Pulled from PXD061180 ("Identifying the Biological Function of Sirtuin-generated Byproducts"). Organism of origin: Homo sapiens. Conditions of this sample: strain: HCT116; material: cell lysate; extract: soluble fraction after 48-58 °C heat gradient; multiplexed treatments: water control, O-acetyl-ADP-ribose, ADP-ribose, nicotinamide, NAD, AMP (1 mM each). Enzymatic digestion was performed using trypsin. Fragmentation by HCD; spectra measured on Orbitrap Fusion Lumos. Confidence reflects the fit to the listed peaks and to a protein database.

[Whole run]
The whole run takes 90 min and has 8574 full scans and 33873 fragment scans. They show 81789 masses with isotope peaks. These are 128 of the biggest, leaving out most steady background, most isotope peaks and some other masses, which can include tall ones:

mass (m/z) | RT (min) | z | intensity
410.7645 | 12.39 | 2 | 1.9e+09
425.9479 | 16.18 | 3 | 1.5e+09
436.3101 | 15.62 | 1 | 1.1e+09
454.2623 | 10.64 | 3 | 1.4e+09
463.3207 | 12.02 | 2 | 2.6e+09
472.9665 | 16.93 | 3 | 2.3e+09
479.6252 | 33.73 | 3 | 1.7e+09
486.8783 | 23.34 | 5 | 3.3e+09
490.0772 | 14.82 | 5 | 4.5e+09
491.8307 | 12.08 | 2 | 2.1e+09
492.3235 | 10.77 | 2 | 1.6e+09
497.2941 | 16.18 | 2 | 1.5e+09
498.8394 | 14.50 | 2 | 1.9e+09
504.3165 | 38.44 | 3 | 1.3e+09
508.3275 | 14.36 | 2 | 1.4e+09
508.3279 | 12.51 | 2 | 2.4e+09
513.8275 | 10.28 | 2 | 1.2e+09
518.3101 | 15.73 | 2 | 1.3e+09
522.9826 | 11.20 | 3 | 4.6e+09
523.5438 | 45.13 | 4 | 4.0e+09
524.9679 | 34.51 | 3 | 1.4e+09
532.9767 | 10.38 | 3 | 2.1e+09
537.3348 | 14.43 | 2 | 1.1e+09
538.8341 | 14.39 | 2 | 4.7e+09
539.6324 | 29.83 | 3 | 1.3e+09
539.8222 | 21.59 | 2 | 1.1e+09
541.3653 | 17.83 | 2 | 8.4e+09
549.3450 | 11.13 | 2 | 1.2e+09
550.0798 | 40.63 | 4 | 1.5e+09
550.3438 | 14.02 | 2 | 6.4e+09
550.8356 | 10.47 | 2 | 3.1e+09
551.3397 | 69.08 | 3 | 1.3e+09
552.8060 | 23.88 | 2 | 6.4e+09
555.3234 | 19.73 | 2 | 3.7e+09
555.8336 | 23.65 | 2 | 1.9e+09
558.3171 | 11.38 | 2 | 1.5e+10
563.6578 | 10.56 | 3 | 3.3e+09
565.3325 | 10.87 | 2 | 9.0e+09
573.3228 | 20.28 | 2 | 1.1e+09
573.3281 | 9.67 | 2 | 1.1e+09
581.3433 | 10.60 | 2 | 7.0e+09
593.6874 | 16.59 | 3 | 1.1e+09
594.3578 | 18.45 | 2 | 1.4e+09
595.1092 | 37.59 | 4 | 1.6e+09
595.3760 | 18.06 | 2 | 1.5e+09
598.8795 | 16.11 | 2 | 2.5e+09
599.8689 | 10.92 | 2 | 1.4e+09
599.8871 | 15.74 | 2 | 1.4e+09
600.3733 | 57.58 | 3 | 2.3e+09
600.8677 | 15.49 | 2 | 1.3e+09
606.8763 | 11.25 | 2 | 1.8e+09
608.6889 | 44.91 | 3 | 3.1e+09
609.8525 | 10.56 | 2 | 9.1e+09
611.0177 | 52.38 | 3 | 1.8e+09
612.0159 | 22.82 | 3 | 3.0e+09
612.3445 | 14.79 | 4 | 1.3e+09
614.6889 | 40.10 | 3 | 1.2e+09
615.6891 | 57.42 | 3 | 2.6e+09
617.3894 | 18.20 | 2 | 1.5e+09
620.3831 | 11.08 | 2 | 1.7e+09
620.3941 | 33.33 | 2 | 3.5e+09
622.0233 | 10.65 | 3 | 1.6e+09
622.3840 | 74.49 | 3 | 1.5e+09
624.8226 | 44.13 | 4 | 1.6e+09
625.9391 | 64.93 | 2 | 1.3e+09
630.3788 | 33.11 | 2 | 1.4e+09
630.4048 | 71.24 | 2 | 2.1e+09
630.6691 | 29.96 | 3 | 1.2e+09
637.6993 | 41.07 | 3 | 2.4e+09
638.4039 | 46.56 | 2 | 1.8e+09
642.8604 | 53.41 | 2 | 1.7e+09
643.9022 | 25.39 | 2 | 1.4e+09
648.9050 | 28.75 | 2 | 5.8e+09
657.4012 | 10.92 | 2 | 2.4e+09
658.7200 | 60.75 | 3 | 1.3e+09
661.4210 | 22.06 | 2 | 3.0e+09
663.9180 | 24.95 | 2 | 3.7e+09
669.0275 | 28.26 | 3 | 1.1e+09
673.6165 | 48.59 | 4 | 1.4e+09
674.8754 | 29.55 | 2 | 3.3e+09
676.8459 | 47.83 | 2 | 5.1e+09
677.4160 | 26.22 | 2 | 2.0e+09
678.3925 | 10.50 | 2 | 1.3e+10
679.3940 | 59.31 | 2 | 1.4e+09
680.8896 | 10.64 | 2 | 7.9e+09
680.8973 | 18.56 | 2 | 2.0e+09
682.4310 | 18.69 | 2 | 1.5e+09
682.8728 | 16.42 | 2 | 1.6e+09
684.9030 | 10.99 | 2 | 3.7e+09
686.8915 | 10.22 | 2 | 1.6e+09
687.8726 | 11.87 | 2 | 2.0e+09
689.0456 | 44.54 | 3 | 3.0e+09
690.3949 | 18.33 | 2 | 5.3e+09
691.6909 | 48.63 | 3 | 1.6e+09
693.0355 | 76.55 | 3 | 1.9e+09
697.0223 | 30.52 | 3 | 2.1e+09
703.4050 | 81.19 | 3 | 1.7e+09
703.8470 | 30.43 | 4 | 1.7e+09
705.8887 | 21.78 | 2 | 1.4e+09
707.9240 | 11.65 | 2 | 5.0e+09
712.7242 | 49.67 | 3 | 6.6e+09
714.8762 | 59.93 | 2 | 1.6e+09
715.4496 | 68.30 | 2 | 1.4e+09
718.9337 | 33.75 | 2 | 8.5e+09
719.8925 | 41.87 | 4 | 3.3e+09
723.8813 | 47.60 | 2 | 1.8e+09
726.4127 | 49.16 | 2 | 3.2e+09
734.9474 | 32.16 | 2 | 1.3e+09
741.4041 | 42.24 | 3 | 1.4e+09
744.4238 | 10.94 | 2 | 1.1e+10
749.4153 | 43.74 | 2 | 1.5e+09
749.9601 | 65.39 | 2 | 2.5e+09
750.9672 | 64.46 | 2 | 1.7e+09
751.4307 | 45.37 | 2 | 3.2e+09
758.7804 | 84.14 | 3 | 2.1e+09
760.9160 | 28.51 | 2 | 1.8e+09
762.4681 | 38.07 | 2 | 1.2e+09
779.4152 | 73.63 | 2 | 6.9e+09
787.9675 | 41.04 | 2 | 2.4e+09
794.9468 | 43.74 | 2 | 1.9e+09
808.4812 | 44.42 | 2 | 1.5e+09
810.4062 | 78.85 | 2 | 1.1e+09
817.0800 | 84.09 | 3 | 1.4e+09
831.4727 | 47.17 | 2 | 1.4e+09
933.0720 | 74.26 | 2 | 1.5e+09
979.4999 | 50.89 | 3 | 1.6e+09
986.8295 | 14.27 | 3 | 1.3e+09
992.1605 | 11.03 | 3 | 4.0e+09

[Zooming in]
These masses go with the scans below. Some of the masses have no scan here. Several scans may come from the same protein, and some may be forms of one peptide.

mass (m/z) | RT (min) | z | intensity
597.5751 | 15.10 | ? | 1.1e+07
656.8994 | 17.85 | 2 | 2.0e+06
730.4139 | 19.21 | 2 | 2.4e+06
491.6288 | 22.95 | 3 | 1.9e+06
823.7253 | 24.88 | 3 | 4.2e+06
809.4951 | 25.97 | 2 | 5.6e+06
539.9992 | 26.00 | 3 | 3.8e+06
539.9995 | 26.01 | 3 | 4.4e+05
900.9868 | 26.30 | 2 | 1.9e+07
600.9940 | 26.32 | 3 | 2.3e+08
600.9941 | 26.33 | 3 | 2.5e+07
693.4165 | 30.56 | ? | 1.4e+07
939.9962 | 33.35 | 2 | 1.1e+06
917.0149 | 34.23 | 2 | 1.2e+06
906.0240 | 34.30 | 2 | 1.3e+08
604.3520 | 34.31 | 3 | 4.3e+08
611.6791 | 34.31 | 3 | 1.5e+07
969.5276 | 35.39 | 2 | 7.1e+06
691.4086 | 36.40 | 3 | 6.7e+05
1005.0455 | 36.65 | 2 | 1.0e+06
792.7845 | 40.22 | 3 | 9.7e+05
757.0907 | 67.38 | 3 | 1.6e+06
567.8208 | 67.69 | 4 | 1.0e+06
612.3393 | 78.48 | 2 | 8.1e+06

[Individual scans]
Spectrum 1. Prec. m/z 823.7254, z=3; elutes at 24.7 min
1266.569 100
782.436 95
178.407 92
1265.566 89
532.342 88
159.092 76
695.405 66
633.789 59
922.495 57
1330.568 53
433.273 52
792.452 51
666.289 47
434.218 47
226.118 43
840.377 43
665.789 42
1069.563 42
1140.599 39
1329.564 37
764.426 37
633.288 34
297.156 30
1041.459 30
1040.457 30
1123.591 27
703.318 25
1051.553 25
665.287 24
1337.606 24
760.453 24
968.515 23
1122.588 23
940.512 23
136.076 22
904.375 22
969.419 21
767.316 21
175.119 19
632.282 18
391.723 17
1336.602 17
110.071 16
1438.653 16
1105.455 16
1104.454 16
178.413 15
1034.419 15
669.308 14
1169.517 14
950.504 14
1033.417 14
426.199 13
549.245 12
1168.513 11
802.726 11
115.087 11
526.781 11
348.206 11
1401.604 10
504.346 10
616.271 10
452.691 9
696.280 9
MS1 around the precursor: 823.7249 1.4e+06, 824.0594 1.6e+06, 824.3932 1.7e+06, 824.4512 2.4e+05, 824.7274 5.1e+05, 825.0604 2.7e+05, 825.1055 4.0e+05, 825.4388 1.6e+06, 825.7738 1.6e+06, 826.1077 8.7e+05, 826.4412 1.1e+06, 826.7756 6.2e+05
Best candidate: (tmtpro)-QVYSWTAPQAEHAM(ox)DC(cam)VR
How sure: 99%
Next best: none close
Source protein: Clustered mitochondria protein homolog (CLUH, O75153)
Annotation: 175.119 -> y1, 434.218 -> y3, 549.245 -> y4, 696.280 -> y5, 767.316 -> y6, 904.375 -> y7, 452.691 -> y7++, 1033.417 -> y8, 1104.454 -> y9, 1329.564 -> y11, 665.287 -> y11++, 969.419 -> y16++, 433.273 -> b1, 532.342 -> b2, 695.405 -> b3, 782.436 -> b4, 968.515 -> b5, 1069.563 -> b6, 1140.599 -> b7, 632.282 -> y5-CH4SO, 703.318 -> y6-CH4SO, 840.377 -> y7-CH4SO, 1040.457 -> y9-CH4SO, 1168.513 -> y10-CH4SO, 1265.566 -> y11-CH4SO, 633.288 -> y11-CH4SO++, 1336.602 -> y12-CH4SO, 764.426 -> b4-H2O, 950.504 -> b5-H2O, 1051.553 -> b6-H2O, 1122.588 -> b7-H2O, 504.346 -> a2, 226.118 -> int(PQ), 297.156 -> int(APQ), 426.199 -> int(PQAE), 110.071 -> imm H, 136.076 -> imm Y, 159.092 -> imm W, 1034.419 -> y8 isotope, 1041.459 -> y9-CH4SO isotope, 1105.455 -> y9 isotope, 1123.591 -> b7-H2O isotope, 1169.517 -> y10-CH4SO isotope, 1266.569 -> y11-CH4SO isotope, 1330.568 -> y11 isotope, 1337.606 -> y12-CH4SO isotope

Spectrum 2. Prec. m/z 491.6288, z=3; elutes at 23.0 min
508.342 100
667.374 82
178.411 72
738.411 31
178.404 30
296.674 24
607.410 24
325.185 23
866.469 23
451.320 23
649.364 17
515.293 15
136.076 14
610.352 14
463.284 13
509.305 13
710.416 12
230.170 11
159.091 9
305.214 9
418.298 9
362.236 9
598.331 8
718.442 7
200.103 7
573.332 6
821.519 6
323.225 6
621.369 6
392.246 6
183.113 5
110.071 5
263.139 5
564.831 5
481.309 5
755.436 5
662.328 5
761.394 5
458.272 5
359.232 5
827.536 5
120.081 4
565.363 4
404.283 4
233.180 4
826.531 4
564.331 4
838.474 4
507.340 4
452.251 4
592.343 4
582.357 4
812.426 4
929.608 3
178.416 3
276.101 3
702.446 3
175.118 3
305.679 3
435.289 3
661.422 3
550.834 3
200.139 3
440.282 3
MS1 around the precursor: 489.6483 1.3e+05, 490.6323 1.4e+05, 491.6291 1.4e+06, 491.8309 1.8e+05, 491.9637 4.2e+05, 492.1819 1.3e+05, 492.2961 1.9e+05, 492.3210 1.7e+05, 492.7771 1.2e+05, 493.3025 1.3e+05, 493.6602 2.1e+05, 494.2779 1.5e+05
Best candidate: (tmtpro)-GFTGAQVGK(tmtpro)
How sure: 99%
Next best: none close
Source protein: DNA polymerase delta catalytic subunit (POLD1, P28340)
Annotation: 451.320 -> y1, 508.342 -> y2, 607.410 -> y3, 362.236 -> b1, 509.305 -> b2, 610.352 -> b3, 667.374 -> b4, 738.411 -> b5, 866.469 -> b6, 718.442 -> y4-NH3, 592.343 -> b3-H2O, 649.364 -> b4-H2O, 481.309 -> a2, 582.357 -> a3, 710.416 -> a5, 838.474 -> a6, 200.103 -> int(AQ), 120.081 -> imm F, 305.214 -> tag ion

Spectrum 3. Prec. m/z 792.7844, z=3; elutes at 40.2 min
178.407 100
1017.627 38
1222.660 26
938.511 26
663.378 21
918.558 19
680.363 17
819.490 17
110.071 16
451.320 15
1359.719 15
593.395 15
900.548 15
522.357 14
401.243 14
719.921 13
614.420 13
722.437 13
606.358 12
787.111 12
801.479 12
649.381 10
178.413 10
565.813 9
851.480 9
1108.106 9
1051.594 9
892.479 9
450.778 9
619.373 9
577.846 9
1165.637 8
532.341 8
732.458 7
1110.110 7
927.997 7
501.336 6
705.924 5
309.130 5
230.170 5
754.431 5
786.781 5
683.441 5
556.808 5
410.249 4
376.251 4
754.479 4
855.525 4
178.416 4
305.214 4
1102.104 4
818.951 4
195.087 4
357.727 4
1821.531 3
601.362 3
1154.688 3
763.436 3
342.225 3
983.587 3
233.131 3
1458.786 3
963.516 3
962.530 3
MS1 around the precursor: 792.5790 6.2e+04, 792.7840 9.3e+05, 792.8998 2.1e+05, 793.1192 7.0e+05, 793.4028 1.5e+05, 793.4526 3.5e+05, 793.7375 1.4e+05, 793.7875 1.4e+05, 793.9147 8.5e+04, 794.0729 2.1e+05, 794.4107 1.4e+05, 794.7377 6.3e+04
Best candidate: (tmtpro)-AGVSISVVHGNLSEEAAK(tmtpro)
How sure: 99%
Next best: none close
Source protein: Oxygen-dependent coproporphyrinogen-III oxidase, mitochondrial (CPOX, P36551)
Annotation: 451.320 -> y1, 522.357 -> y2, 593.395 -> y3, 722.437 -> y4, 851.480 -> y5, 938.511 -> y6, 1051.594 -> y7, 1165.637 -> y8, 1222.660 -> y9, 1359.719 -> y10, 680.363 -> y10++, 1458.786 -> y11, 376.251 -> b1, 532.341 -> b3, 619.373 -> b4, 732.458 -> b5, 819.490 -> b6, 918.558 -> b7, 1017.627 -> b8, 1154.688 -> b9, 577.846 -> b9++, 606.358 -> b10++, 663.378 -> b11++, 719.921 -> b12++, 763.436 -> b13++, 892.479 -> b15++, 927.997 -> b16++, 963.516 -> b17++, 601.362 -> b4-H2O, 801.479 -> b6-H2O, 900.548 -> b7-H2O, 754.431 -> b13-H2O++, 818.951 -> b14-H2O++, 786.781 -> p-H2O+++, 787.111 -> p-NH3+++, 195.087 -> int(HG), 309.130 -> int(HGN), 110.071 -> imm H, 305.214 -> tag ion

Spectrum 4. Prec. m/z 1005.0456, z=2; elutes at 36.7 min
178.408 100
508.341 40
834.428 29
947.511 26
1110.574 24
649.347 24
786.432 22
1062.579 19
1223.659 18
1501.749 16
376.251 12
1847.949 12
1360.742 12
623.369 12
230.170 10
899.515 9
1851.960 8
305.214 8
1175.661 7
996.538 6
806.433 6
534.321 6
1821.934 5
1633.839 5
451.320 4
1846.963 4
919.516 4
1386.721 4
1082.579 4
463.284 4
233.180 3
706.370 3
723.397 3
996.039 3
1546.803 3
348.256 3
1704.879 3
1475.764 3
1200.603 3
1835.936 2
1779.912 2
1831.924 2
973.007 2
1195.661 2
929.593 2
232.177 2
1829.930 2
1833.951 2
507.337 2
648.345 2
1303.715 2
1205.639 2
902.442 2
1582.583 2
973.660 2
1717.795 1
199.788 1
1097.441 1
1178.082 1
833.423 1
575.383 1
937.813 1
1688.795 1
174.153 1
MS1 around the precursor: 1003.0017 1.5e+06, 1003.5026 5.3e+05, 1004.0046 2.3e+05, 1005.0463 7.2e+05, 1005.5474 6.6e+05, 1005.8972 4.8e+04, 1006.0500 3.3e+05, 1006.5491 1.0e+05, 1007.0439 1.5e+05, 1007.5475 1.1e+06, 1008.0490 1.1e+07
Best candidate: (tmtpro)-ASADGQIYIYDGK(tmtpro)
How sure: 99%
Next best: none close
Source protein: WD repeat-containing protein 1 (WDR1, O75083)
Annotation: 451.320 -> y1, 508.341 -> y2, 623.369 -> y3, 786.432 -> y4, 899.515 -> y5, 1062.579 -> y6, 1175.661 -> y7, 1303.715 -> y8, 1360.742 -> y9, 1475.764 -> y10, 1546.803 -> y11, 1633.839 -> y12, 376.251 -> b1, 463.284 -> b2, 534.321 -> b3, 649.347 -> b4, 706.370 -> b5, 834.428 -> b6, 947.511 -> b7, 1110.574 -> b8, 1223.659 -> b9, 1386.721 -> b10, 1501.749 -> b11, 1205.639 -> b9-H2O, 348.256 -> a1, 806.433 -> a6, 919.516 -> a7, 1082.579 -> a8, 1195.661 -> a9, 996.039 -> p-H2O++, 996.538 -> p-NH3++, 305.214 -> tag ion

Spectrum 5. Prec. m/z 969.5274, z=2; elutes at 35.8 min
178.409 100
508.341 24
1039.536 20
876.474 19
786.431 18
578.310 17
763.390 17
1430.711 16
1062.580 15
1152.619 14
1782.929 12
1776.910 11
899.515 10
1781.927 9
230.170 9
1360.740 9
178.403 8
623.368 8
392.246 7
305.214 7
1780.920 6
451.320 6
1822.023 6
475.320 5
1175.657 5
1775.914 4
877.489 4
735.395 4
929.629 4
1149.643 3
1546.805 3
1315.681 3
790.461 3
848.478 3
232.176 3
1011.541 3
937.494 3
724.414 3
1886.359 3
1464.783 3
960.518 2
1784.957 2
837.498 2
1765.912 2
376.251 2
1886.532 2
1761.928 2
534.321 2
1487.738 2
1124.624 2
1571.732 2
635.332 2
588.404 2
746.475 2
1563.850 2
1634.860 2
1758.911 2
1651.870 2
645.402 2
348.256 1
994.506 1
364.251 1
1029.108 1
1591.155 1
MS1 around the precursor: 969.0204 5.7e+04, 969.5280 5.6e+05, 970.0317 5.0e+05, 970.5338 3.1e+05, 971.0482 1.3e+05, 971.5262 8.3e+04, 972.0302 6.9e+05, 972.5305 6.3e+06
Against scan 4, the neutral mass is about 71.04 Da lighter. Shared peaks include scan 4's y2, y3, y4, y5, y6, y7, y9 and y11. Moved by the same mass: that scan's b2 to 392.246 (b1 here), b4 to 578.310 (b3 here), b5 to 635.332 (b4 here), b6 to 763.390 (b5 here), b7 to 876.474 (b6 here).
Best candidate: (tmtpro)-SADGQIYIYDGK(tmtpro)
How sure: 99%
Next best: none close
Source protein: WD repeat-containing protein 1 (WDR1, O75083)
Annotation: 451.320 -> y1, 508.341 -> y2, 623.368 -> y3, 786.431 -> y4, 899.515 -> y5, 1062.580 -> y6, 1175.657 -> y7, 1360.740 -> y9, 1546.805 -> y11, 392.246 -> b1, 578.310 -> b3, 635.332 -> b4, 763.390 -> b5, 876.474 -> b6, 1039.536 -> b7, 1152.619 -> b8, 1315.681 -> b9, 1430.711 -> b10, 1487.738 -> b11, 364.251 -> a1, 735.395 -> a5, 848.478 -> a6, 1011.541 -> a7, 1124.624 -> a8, 960.518 -> p-H2O++, 305.214 -> tag ion

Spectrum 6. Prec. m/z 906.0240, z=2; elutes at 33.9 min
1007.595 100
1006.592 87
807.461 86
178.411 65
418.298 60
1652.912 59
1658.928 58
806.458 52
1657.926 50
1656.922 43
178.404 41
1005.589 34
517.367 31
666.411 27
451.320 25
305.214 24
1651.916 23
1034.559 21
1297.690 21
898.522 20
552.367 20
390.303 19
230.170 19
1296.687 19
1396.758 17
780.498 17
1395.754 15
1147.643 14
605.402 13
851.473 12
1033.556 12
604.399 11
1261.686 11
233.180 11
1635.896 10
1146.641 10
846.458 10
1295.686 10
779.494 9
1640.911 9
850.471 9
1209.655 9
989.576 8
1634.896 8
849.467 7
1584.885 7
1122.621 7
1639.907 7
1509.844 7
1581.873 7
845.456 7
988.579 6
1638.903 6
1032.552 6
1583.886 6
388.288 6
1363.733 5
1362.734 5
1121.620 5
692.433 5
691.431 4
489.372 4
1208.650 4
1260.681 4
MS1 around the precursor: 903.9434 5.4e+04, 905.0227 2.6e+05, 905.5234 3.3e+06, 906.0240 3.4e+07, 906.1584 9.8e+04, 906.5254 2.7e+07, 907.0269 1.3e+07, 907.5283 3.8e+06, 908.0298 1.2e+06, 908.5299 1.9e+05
Best candidate: (tmtpro)-LVSSDPEINTK(tmtpro)
How sure: 99%
Next best: none close
Source protein: Nuclear migration protein nudC (NUDC, Q9Y266)
Annotation: 451.320 -> y1, 552.367 -> y2, 666.411 -> y3, 779.494 -> y4, 1005.589 -> y6, 418.298 -> b1, 517.367 -> b2, 604.399 -> b3, 691.431 -> b4, 806.458 -> b5, 1032.552 -> b7, 390.303 -> a1, 489.372 -> a2, 305.214 -> tag ion

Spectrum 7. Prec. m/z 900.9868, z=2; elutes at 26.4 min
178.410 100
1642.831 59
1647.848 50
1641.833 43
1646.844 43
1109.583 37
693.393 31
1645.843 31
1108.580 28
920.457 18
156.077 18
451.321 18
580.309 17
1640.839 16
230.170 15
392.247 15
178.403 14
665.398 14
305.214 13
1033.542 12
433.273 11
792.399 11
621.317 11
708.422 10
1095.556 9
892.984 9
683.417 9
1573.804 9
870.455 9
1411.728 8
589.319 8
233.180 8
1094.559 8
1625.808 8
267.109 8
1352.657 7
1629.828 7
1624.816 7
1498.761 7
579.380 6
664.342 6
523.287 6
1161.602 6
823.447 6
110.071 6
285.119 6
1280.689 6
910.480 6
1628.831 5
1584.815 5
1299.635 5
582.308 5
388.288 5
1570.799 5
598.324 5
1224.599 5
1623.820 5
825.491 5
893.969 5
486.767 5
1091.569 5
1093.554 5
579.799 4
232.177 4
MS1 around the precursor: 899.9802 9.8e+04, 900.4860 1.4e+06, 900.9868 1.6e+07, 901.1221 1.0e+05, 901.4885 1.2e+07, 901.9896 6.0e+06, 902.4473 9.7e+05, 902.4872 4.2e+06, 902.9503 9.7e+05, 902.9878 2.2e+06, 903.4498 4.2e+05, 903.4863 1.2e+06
Best candidate: (tmtpro)-SMGLPTSDEQK(tmtpro)
How sure: 99%
Next best: none close
Source protein: Nuclear migration protein nudC (NUDC, Q9Y266)
Annotation: 451.321 -> y1, 579.380 -> y2, 708.422 -> y3, 823.447 -> y4, 910.480 -> y5, 1108.580 -> y7, 392.247 -> b1, 523.287 -> b2, 580.309 -> b3, 693.393 -> b4, 1093.554 -> b8, 665.398 -> a4, 305.214 -> tag ion, 1109.583 -> y7 isotope

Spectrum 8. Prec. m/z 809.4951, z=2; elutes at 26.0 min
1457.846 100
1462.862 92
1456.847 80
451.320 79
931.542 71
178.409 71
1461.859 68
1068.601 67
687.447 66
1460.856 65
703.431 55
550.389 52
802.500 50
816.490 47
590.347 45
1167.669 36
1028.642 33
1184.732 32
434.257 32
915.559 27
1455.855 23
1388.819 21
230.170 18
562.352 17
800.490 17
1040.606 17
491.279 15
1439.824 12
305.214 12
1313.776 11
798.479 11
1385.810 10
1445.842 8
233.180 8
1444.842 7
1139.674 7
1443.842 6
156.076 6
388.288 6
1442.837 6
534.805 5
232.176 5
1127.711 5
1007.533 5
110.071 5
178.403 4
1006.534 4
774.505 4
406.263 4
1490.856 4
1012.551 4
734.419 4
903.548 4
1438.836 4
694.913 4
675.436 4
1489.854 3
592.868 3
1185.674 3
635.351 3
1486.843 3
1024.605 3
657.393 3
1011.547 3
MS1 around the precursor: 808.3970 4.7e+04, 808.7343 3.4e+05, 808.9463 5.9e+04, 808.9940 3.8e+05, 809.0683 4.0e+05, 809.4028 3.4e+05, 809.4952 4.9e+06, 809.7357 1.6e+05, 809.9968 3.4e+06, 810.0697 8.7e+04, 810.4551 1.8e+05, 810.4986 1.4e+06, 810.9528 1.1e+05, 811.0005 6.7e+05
Best candidate: (tmtpro)-EGVLVEHVK(tmtpro)
How sure: 99%
Next best: none close
Source protein: Bis(5'-adenosyl)-triphosphatase ENPP4 (ENPP4, Q9Y6X5)
Annotation: 451.320 -> y1, 550.389 -> y2, 687.447 -> y3, 816.490 -> y4, 915.559 -> y5, 1028.642 -> y6, 1127.711 -> y7, 1184.732 -> y8, 592.868 -> y8++, 434.257 -> b1, 491.279 -> b2, 590.347 -> b3, 703.431 -> b4, 802.500 -> b5, 931.542 -> b6, 1068.601 -> b7, 534.805 -> b7++, 1167.669 -> b8, 798.479 -> y4-H2O, 406.263 -> a1, 562.352 -> a3, 675.436 -> a4, 774.505 -> a5, 903.548 -> a6, 1040.606 -> a7, 1139.674 -> a8, 800.490 -> p-H2O++, 110.071 -> imm H, 305.214 -> tag ion

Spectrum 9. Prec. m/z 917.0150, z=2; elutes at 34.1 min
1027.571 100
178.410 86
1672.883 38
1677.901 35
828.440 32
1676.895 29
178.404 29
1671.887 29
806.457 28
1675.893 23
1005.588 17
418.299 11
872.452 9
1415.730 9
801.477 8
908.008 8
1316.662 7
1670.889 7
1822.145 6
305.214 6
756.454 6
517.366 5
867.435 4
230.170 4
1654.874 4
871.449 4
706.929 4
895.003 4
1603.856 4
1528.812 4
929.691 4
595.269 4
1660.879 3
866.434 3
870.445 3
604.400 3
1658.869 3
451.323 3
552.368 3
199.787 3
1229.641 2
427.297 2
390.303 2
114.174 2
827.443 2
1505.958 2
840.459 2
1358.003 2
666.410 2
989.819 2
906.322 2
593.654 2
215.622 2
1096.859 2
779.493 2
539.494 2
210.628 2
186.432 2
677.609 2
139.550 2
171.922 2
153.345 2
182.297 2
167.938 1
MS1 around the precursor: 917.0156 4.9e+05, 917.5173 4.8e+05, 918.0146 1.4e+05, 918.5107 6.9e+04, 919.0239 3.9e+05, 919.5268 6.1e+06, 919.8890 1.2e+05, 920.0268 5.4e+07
Relative to scan 6, the neutral mass is about 21.98 Da heavier. Shared peaks include scan 6's b1, b2, b3, b5, y1, y2, y3 and y4. Moved by the same mass: that scan's y6 to 1027.571.
Best candidate: (tmtpro)-LVSSDPEINTK(tmtpro), carrying a sodium ion in place of a proton (+21.982 Da) at an undetermined site
How sure: 90%
Next best: none close
Source protein: Nuclear migration protein nudC (NUDC, Q9Y266)
Annotation: 451.323 -> y1, 552.368 -> y2, 666.410 -> y3, 779.493 -> y4, 1027.571 -> y6, 1316.662 -> y9, 1415.730 -> y10, 418.299 -> b1, 517.366 -> b2, 604.400 -> b3, 806.457 -> b5, 390.303 -> a1, 908.008 -> p-H2O++, 305.214 -> tag ion

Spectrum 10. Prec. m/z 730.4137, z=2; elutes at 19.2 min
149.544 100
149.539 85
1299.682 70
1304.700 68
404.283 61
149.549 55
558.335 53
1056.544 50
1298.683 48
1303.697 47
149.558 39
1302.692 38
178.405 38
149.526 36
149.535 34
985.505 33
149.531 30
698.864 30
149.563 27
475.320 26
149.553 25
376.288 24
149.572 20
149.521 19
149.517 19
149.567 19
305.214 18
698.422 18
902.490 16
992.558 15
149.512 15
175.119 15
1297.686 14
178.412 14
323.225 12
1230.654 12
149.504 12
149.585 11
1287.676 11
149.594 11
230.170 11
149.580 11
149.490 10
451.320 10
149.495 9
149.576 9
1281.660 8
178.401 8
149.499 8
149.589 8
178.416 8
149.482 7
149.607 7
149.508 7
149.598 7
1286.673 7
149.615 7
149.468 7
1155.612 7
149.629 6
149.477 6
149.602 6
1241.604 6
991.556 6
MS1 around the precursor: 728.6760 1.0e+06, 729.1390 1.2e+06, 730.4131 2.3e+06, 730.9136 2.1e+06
Best candidate: (tmtpro)-VAPTNDLNGVR
How sure: 60%
Next best: none close
Source protein: Clustered mitochondria protein homolog (CLUH, O75153), if the peptide is right
Annotation: 175.119 -> y1, 558.335 -> y5, 985.505 -> y9, 1056.544 -> y10, 404.283 -> b1, 475.320 -> b2, 902.490 -> b6, 376.288 -> a1, 305.214 -> tag ion

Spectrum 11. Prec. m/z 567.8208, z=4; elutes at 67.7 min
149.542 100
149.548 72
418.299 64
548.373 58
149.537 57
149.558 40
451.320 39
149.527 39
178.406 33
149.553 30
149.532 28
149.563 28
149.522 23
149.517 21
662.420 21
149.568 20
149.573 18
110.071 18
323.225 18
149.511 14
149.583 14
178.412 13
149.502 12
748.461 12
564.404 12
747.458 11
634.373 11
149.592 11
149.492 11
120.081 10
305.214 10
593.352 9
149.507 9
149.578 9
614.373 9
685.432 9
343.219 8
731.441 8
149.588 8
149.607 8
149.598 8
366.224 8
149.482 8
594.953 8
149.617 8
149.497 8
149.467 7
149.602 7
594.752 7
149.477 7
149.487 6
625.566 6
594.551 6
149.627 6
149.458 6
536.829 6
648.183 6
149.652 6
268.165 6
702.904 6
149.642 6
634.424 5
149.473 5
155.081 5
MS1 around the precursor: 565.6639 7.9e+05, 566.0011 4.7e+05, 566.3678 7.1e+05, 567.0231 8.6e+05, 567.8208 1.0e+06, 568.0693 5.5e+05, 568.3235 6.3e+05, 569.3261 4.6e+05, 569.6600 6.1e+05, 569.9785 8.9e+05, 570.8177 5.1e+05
Best candidate: (tmtpro)-LPFC(cam)AM(ox)GVSSVIHPK(tmtpro) via the M+1 peak
How sure: 60%
Next best: none close
Source protein: Oxygen-dependent coproporphyrinogen-III oxidase, mitochondrial (CPOX, P36551), if the peptide is right
Annotation: 451.320 -> y1, 548.373 -> y2, 685.432 -> y3, 343.219 -> y3++, 614.373 -> y9++, 418.299 -> b1, 662.420 -> b3, 634.424 -> a3, 110.071 -> imm H, 120.081 -> imm F, 305.214 -> tag ion

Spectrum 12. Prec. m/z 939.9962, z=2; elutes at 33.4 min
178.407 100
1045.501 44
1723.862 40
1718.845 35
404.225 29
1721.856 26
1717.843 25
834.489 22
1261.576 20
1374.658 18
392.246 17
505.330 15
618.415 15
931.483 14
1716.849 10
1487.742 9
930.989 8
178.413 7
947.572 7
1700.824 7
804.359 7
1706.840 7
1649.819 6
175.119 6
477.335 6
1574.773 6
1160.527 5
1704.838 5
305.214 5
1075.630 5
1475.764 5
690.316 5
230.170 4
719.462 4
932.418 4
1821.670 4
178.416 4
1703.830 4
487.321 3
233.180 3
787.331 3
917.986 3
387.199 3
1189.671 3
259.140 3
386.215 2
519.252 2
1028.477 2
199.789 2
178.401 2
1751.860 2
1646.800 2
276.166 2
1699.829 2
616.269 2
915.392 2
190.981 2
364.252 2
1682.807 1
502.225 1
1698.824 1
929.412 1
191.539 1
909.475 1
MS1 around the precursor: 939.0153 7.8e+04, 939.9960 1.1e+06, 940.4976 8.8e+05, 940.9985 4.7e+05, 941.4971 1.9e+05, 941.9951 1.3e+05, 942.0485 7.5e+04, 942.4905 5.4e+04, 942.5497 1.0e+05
Best candidate: (tmtpro)-SIITDLQNGNDQTR
How sure: 99%
Next best: none close
Source protein: DNA polymerase delta catalytic subunit (POLD1, P28340)
Annotation: 175.119 -> y1, 276.166 -> y2, 404.225 -> y3, 519.252 -> y4, 690.316 -> y6, 804.359 -> y7, 932.418 -> y8, 1045.501 -> y9, 1160.527 -> y10, 1261.576 -> y11, 1374.658 -> y12, 1487.742 -> y13, 392.246 -> b1, 505.330 -> b2, 618.415 -> b3, 719.462 -> b4, 834.489 -> b5, 947.572 -> b6, 1075.630 -> b7, 1189.671 -> b8, 1475.764 -> b11, 259.140 -> y2-NH3, 386.215 -> y3-H2O, 387.199 -> y3-NH3, 502.225 -> y4-NH3, 616.269 -> y5-NH3, 787.331 -> y7-NH3, 915.392 -> y8-NH3, 1028.477 -> y9-NH3, 487.321 -> b2-H2O, 364.252 -> a1, 477.335 -> a2, 930.989 -> p-H2O++, 931.483 -> p-NH3++, 305.214 -> tag ion

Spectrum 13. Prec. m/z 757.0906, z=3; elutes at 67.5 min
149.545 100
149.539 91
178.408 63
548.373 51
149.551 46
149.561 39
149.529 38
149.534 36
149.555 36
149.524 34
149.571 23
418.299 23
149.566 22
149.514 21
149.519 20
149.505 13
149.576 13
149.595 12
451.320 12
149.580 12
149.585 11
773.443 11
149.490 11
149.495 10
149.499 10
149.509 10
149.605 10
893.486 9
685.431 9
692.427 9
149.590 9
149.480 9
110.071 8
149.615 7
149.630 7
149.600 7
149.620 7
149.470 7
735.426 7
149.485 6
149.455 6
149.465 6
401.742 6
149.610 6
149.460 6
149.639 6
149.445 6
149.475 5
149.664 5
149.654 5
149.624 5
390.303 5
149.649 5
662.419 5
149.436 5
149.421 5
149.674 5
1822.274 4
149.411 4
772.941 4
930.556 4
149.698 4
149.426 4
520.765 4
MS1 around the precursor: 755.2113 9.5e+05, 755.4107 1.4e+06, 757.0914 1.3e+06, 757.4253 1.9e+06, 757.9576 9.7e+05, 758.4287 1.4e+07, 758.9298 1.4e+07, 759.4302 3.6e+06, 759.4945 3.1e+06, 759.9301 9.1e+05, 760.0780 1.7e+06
Best candidate: (tmtpro)-LPFC(cam)AM(ox)GVSSVIHPK(tmtpro) via the M+2 peak
How sure: 60%
Next best: none close
Source protein: Oxygen-dependent coproporphyrinogen-III oxidase, mitochondrial (CPOX, P36551), if the peptide is right
Annotation: 451.320 -> y1, 548.373 -> y2, 685.431 -> y3, 418.299 -> b1, 662.419 -> b3, 893.486 -> b5, 390.303 -> a1, 110.071 -> imm H

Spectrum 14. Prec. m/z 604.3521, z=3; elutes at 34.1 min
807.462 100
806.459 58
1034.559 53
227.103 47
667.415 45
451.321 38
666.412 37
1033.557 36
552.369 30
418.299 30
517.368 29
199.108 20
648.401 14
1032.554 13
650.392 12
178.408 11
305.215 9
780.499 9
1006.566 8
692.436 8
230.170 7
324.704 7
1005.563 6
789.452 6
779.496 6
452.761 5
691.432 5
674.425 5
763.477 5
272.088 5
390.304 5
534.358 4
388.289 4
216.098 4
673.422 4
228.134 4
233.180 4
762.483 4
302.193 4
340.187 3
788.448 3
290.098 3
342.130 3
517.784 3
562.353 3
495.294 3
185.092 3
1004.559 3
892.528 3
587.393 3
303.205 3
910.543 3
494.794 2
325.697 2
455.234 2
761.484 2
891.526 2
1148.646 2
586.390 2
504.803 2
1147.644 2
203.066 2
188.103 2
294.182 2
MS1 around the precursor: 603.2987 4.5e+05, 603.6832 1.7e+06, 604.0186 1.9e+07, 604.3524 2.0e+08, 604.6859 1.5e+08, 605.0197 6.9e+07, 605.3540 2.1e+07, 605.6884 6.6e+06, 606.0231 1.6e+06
Same neutral mass as scan 6, at another charge and at about the same time. The peaks in common include scan 6's b2, b4, b5, b7, y1, y2, y3 and y4.
Best candidate: (tmtpro)-LVSSDPEINTK(tmtpro)
How sure: 99%
Next best: none close
Source protein: Nuclear migration protein nudC (NUDC, Q9Y266)
Annotation: 451.321 -> y1, 552.369 -> y2, 666.412 -> y3, 779.496 -> y4, 418.299 -> b1, 517.368 -> b2, 691.432 -> b4, 806.459 -> b5, 1032.554 -> b7, 534.358 -> y2-H2O, 648.401 -> y3-H2O, 324.704 -> y3-H2O++, 761.484 -> y4-H2O, 586.390 -> b3-H2O, 673.422 -> b4-H2O, 788.448 -> b5-H2O, 390.304 -> a1, 1004.559 -> a7, 272.088 -> int(SSD-H2O), 290.098 -> int(SSD), 340.187 -> int(PEI), 342.130 -> int(DPE), 305.215 -> tag ion

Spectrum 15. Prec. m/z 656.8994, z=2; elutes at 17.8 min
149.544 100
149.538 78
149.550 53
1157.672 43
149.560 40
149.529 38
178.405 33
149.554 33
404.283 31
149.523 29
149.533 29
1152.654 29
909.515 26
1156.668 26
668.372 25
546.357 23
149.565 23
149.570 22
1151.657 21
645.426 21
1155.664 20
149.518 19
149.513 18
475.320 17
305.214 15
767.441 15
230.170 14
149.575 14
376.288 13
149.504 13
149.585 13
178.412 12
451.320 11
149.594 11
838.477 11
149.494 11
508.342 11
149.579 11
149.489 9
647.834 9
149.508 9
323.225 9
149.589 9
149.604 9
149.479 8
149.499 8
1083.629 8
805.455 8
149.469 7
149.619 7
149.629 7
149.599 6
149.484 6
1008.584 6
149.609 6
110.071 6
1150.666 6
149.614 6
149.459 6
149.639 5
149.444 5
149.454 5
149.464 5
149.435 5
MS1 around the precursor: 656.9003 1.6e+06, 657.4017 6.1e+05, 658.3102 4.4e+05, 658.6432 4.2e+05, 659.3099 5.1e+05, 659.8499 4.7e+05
Best candidate: (tmtpro)-VAAVC(cam)GK(tmtpro)
How sure: 99%
Next best: none close
Source protein: Unconventional myosin-Ib (MYO1B, O43795) (or a close relative)
Annotation: 451.320 -> y1, 508.342 -> y2, 668.372 -> y3, 767.441 -> y4, 838.477 -> y5, 909.515 -> y6, 404.283 -> b1, 475.320 -> b2, 546.357 -> b3, 645.426 -> b4, 805.455 -> b5, 376.288 -> a1, 305.214 -> tag ion

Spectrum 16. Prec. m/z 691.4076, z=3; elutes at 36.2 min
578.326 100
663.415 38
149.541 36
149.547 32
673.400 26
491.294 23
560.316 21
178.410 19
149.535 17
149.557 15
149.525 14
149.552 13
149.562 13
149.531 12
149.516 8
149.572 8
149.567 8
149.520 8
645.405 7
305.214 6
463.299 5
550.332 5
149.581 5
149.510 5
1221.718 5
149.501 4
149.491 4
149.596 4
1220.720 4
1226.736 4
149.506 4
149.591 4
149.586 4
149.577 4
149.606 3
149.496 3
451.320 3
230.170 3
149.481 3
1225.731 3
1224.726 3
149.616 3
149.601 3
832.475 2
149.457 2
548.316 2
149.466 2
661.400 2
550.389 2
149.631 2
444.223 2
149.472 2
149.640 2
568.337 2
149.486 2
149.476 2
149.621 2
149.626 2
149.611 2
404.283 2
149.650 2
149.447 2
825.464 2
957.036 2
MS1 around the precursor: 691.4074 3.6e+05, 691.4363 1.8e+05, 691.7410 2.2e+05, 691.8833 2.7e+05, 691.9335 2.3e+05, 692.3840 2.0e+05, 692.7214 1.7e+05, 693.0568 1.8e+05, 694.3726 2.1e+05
Best candidate: unknown

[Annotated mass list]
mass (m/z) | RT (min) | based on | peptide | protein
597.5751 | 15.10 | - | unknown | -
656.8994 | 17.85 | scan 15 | (tmtpro)-VAAVC(cam)GK(tmtpro) | MYO1B (or a close relative)
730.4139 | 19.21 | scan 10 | (tmtpro)-VAPTNDLNGVR (uncertain) | CLUH, if the peptide is right
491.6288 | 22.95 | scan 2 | (tmtpro)-GFTGAQVGK(tmtpro) | POLD1
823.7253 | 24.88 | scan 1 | (tmtpro)-QVYSWTAPQAEHAM(ox)DC(cam)VR | CLUH
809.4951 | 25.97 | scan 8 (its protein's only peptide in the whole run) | (tmtpro)-EGVLVEHVK(tmtpro) | ENPP4 (rests on one peptide)
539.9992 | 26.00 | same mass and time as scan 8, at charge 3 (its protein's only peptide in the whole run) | (tmtpro)-EGVLVEHVK(tmtpro) | ENPP4 (rests on one peptide)
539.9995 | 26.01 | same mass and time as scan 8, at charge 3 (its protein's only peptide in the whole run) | (tmtpro)-EGVLVEHVK(tmtpro) | ENPP4 (rests on one peptide)
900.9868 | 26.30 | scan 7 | (tmtpro)-SMGLPTSDEQK(tmtpro) | NUDC
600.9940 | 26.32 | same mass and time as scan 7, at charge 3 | (tmtpro)-SMGLPTSDEQK(tmtpro) | NUDC
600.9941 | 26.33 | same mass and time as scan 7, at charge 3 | (tmtpro)-SMGLPTSDEQK(tmtpro) | NUDC
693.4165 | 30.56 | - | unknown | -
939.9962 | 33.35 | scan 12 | (tmtpro)-SIITDLQNGNDQTR | POLD1
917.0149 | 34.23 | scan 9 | (tmtpro)-LVSSDPEINTK(tmtpro) with a sodium ion in place of a proton (+21.982 Da) (unlocalised) | NUDC
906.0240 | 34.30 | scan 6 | (tmtpro)-LVSSDPEINTK(tmtpro) | NUDC
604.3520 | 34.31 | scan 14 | (tmtpro)-LVSSDPEINTK(tmtpro) | NUDC
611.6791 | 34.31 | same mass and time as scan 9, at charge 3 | (tmtpro)-LVSSDPEINTK(tmtpro) plus a sodium ion in place of a proton (+21.982 Da), site not determined | NUDC
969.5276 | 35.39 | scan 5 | (tmtpro)-SADGQIYIYDGK(tmtpro) | WDR1
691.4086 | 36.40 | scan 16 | unknown | -
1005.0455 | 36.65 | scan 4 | (tmtpro)-ASADGQIYIYDGK(tmtpro) | WDR1
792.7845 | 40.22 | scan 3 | (tmtpro)-AGVSISVVHGNLSEEAAK(tmtpro) | CPOX
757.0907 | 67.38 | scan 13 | (tmtpro)-LPFC(cam)AM(ox)GVSSVIHPK(tmtpro) via the M+2 peak (uncertain) | CPOX, if the peptide is right
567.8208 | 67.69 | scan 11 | (tmtpro)-LPFC(cam)AM(ox)GVSSVIHPK(tmtpro) via the M+1 peak (uncertain) | CPOX, if the peptide is right
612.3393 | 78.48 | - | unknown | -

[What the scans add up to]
- Scans 2 and 12: 2 peptides of DNA polymerase delta catalytic subunit (POLD1, P28340). These scans cover residues 492-505 and 702-710 of its 1107 residues.
- Scans 4 and 5: 2 peptides of WD repeat-containing protein 1 (WDR1, O75083). These scans cover residues 207-219 of its 606 residues.
- Scans 6, 7, 9 and 14: 2 peptides of Nuclear migration protein nudC (NUDC, Q9Y266). These scans cover residues 257-267 and 298-308 of its 331 residues.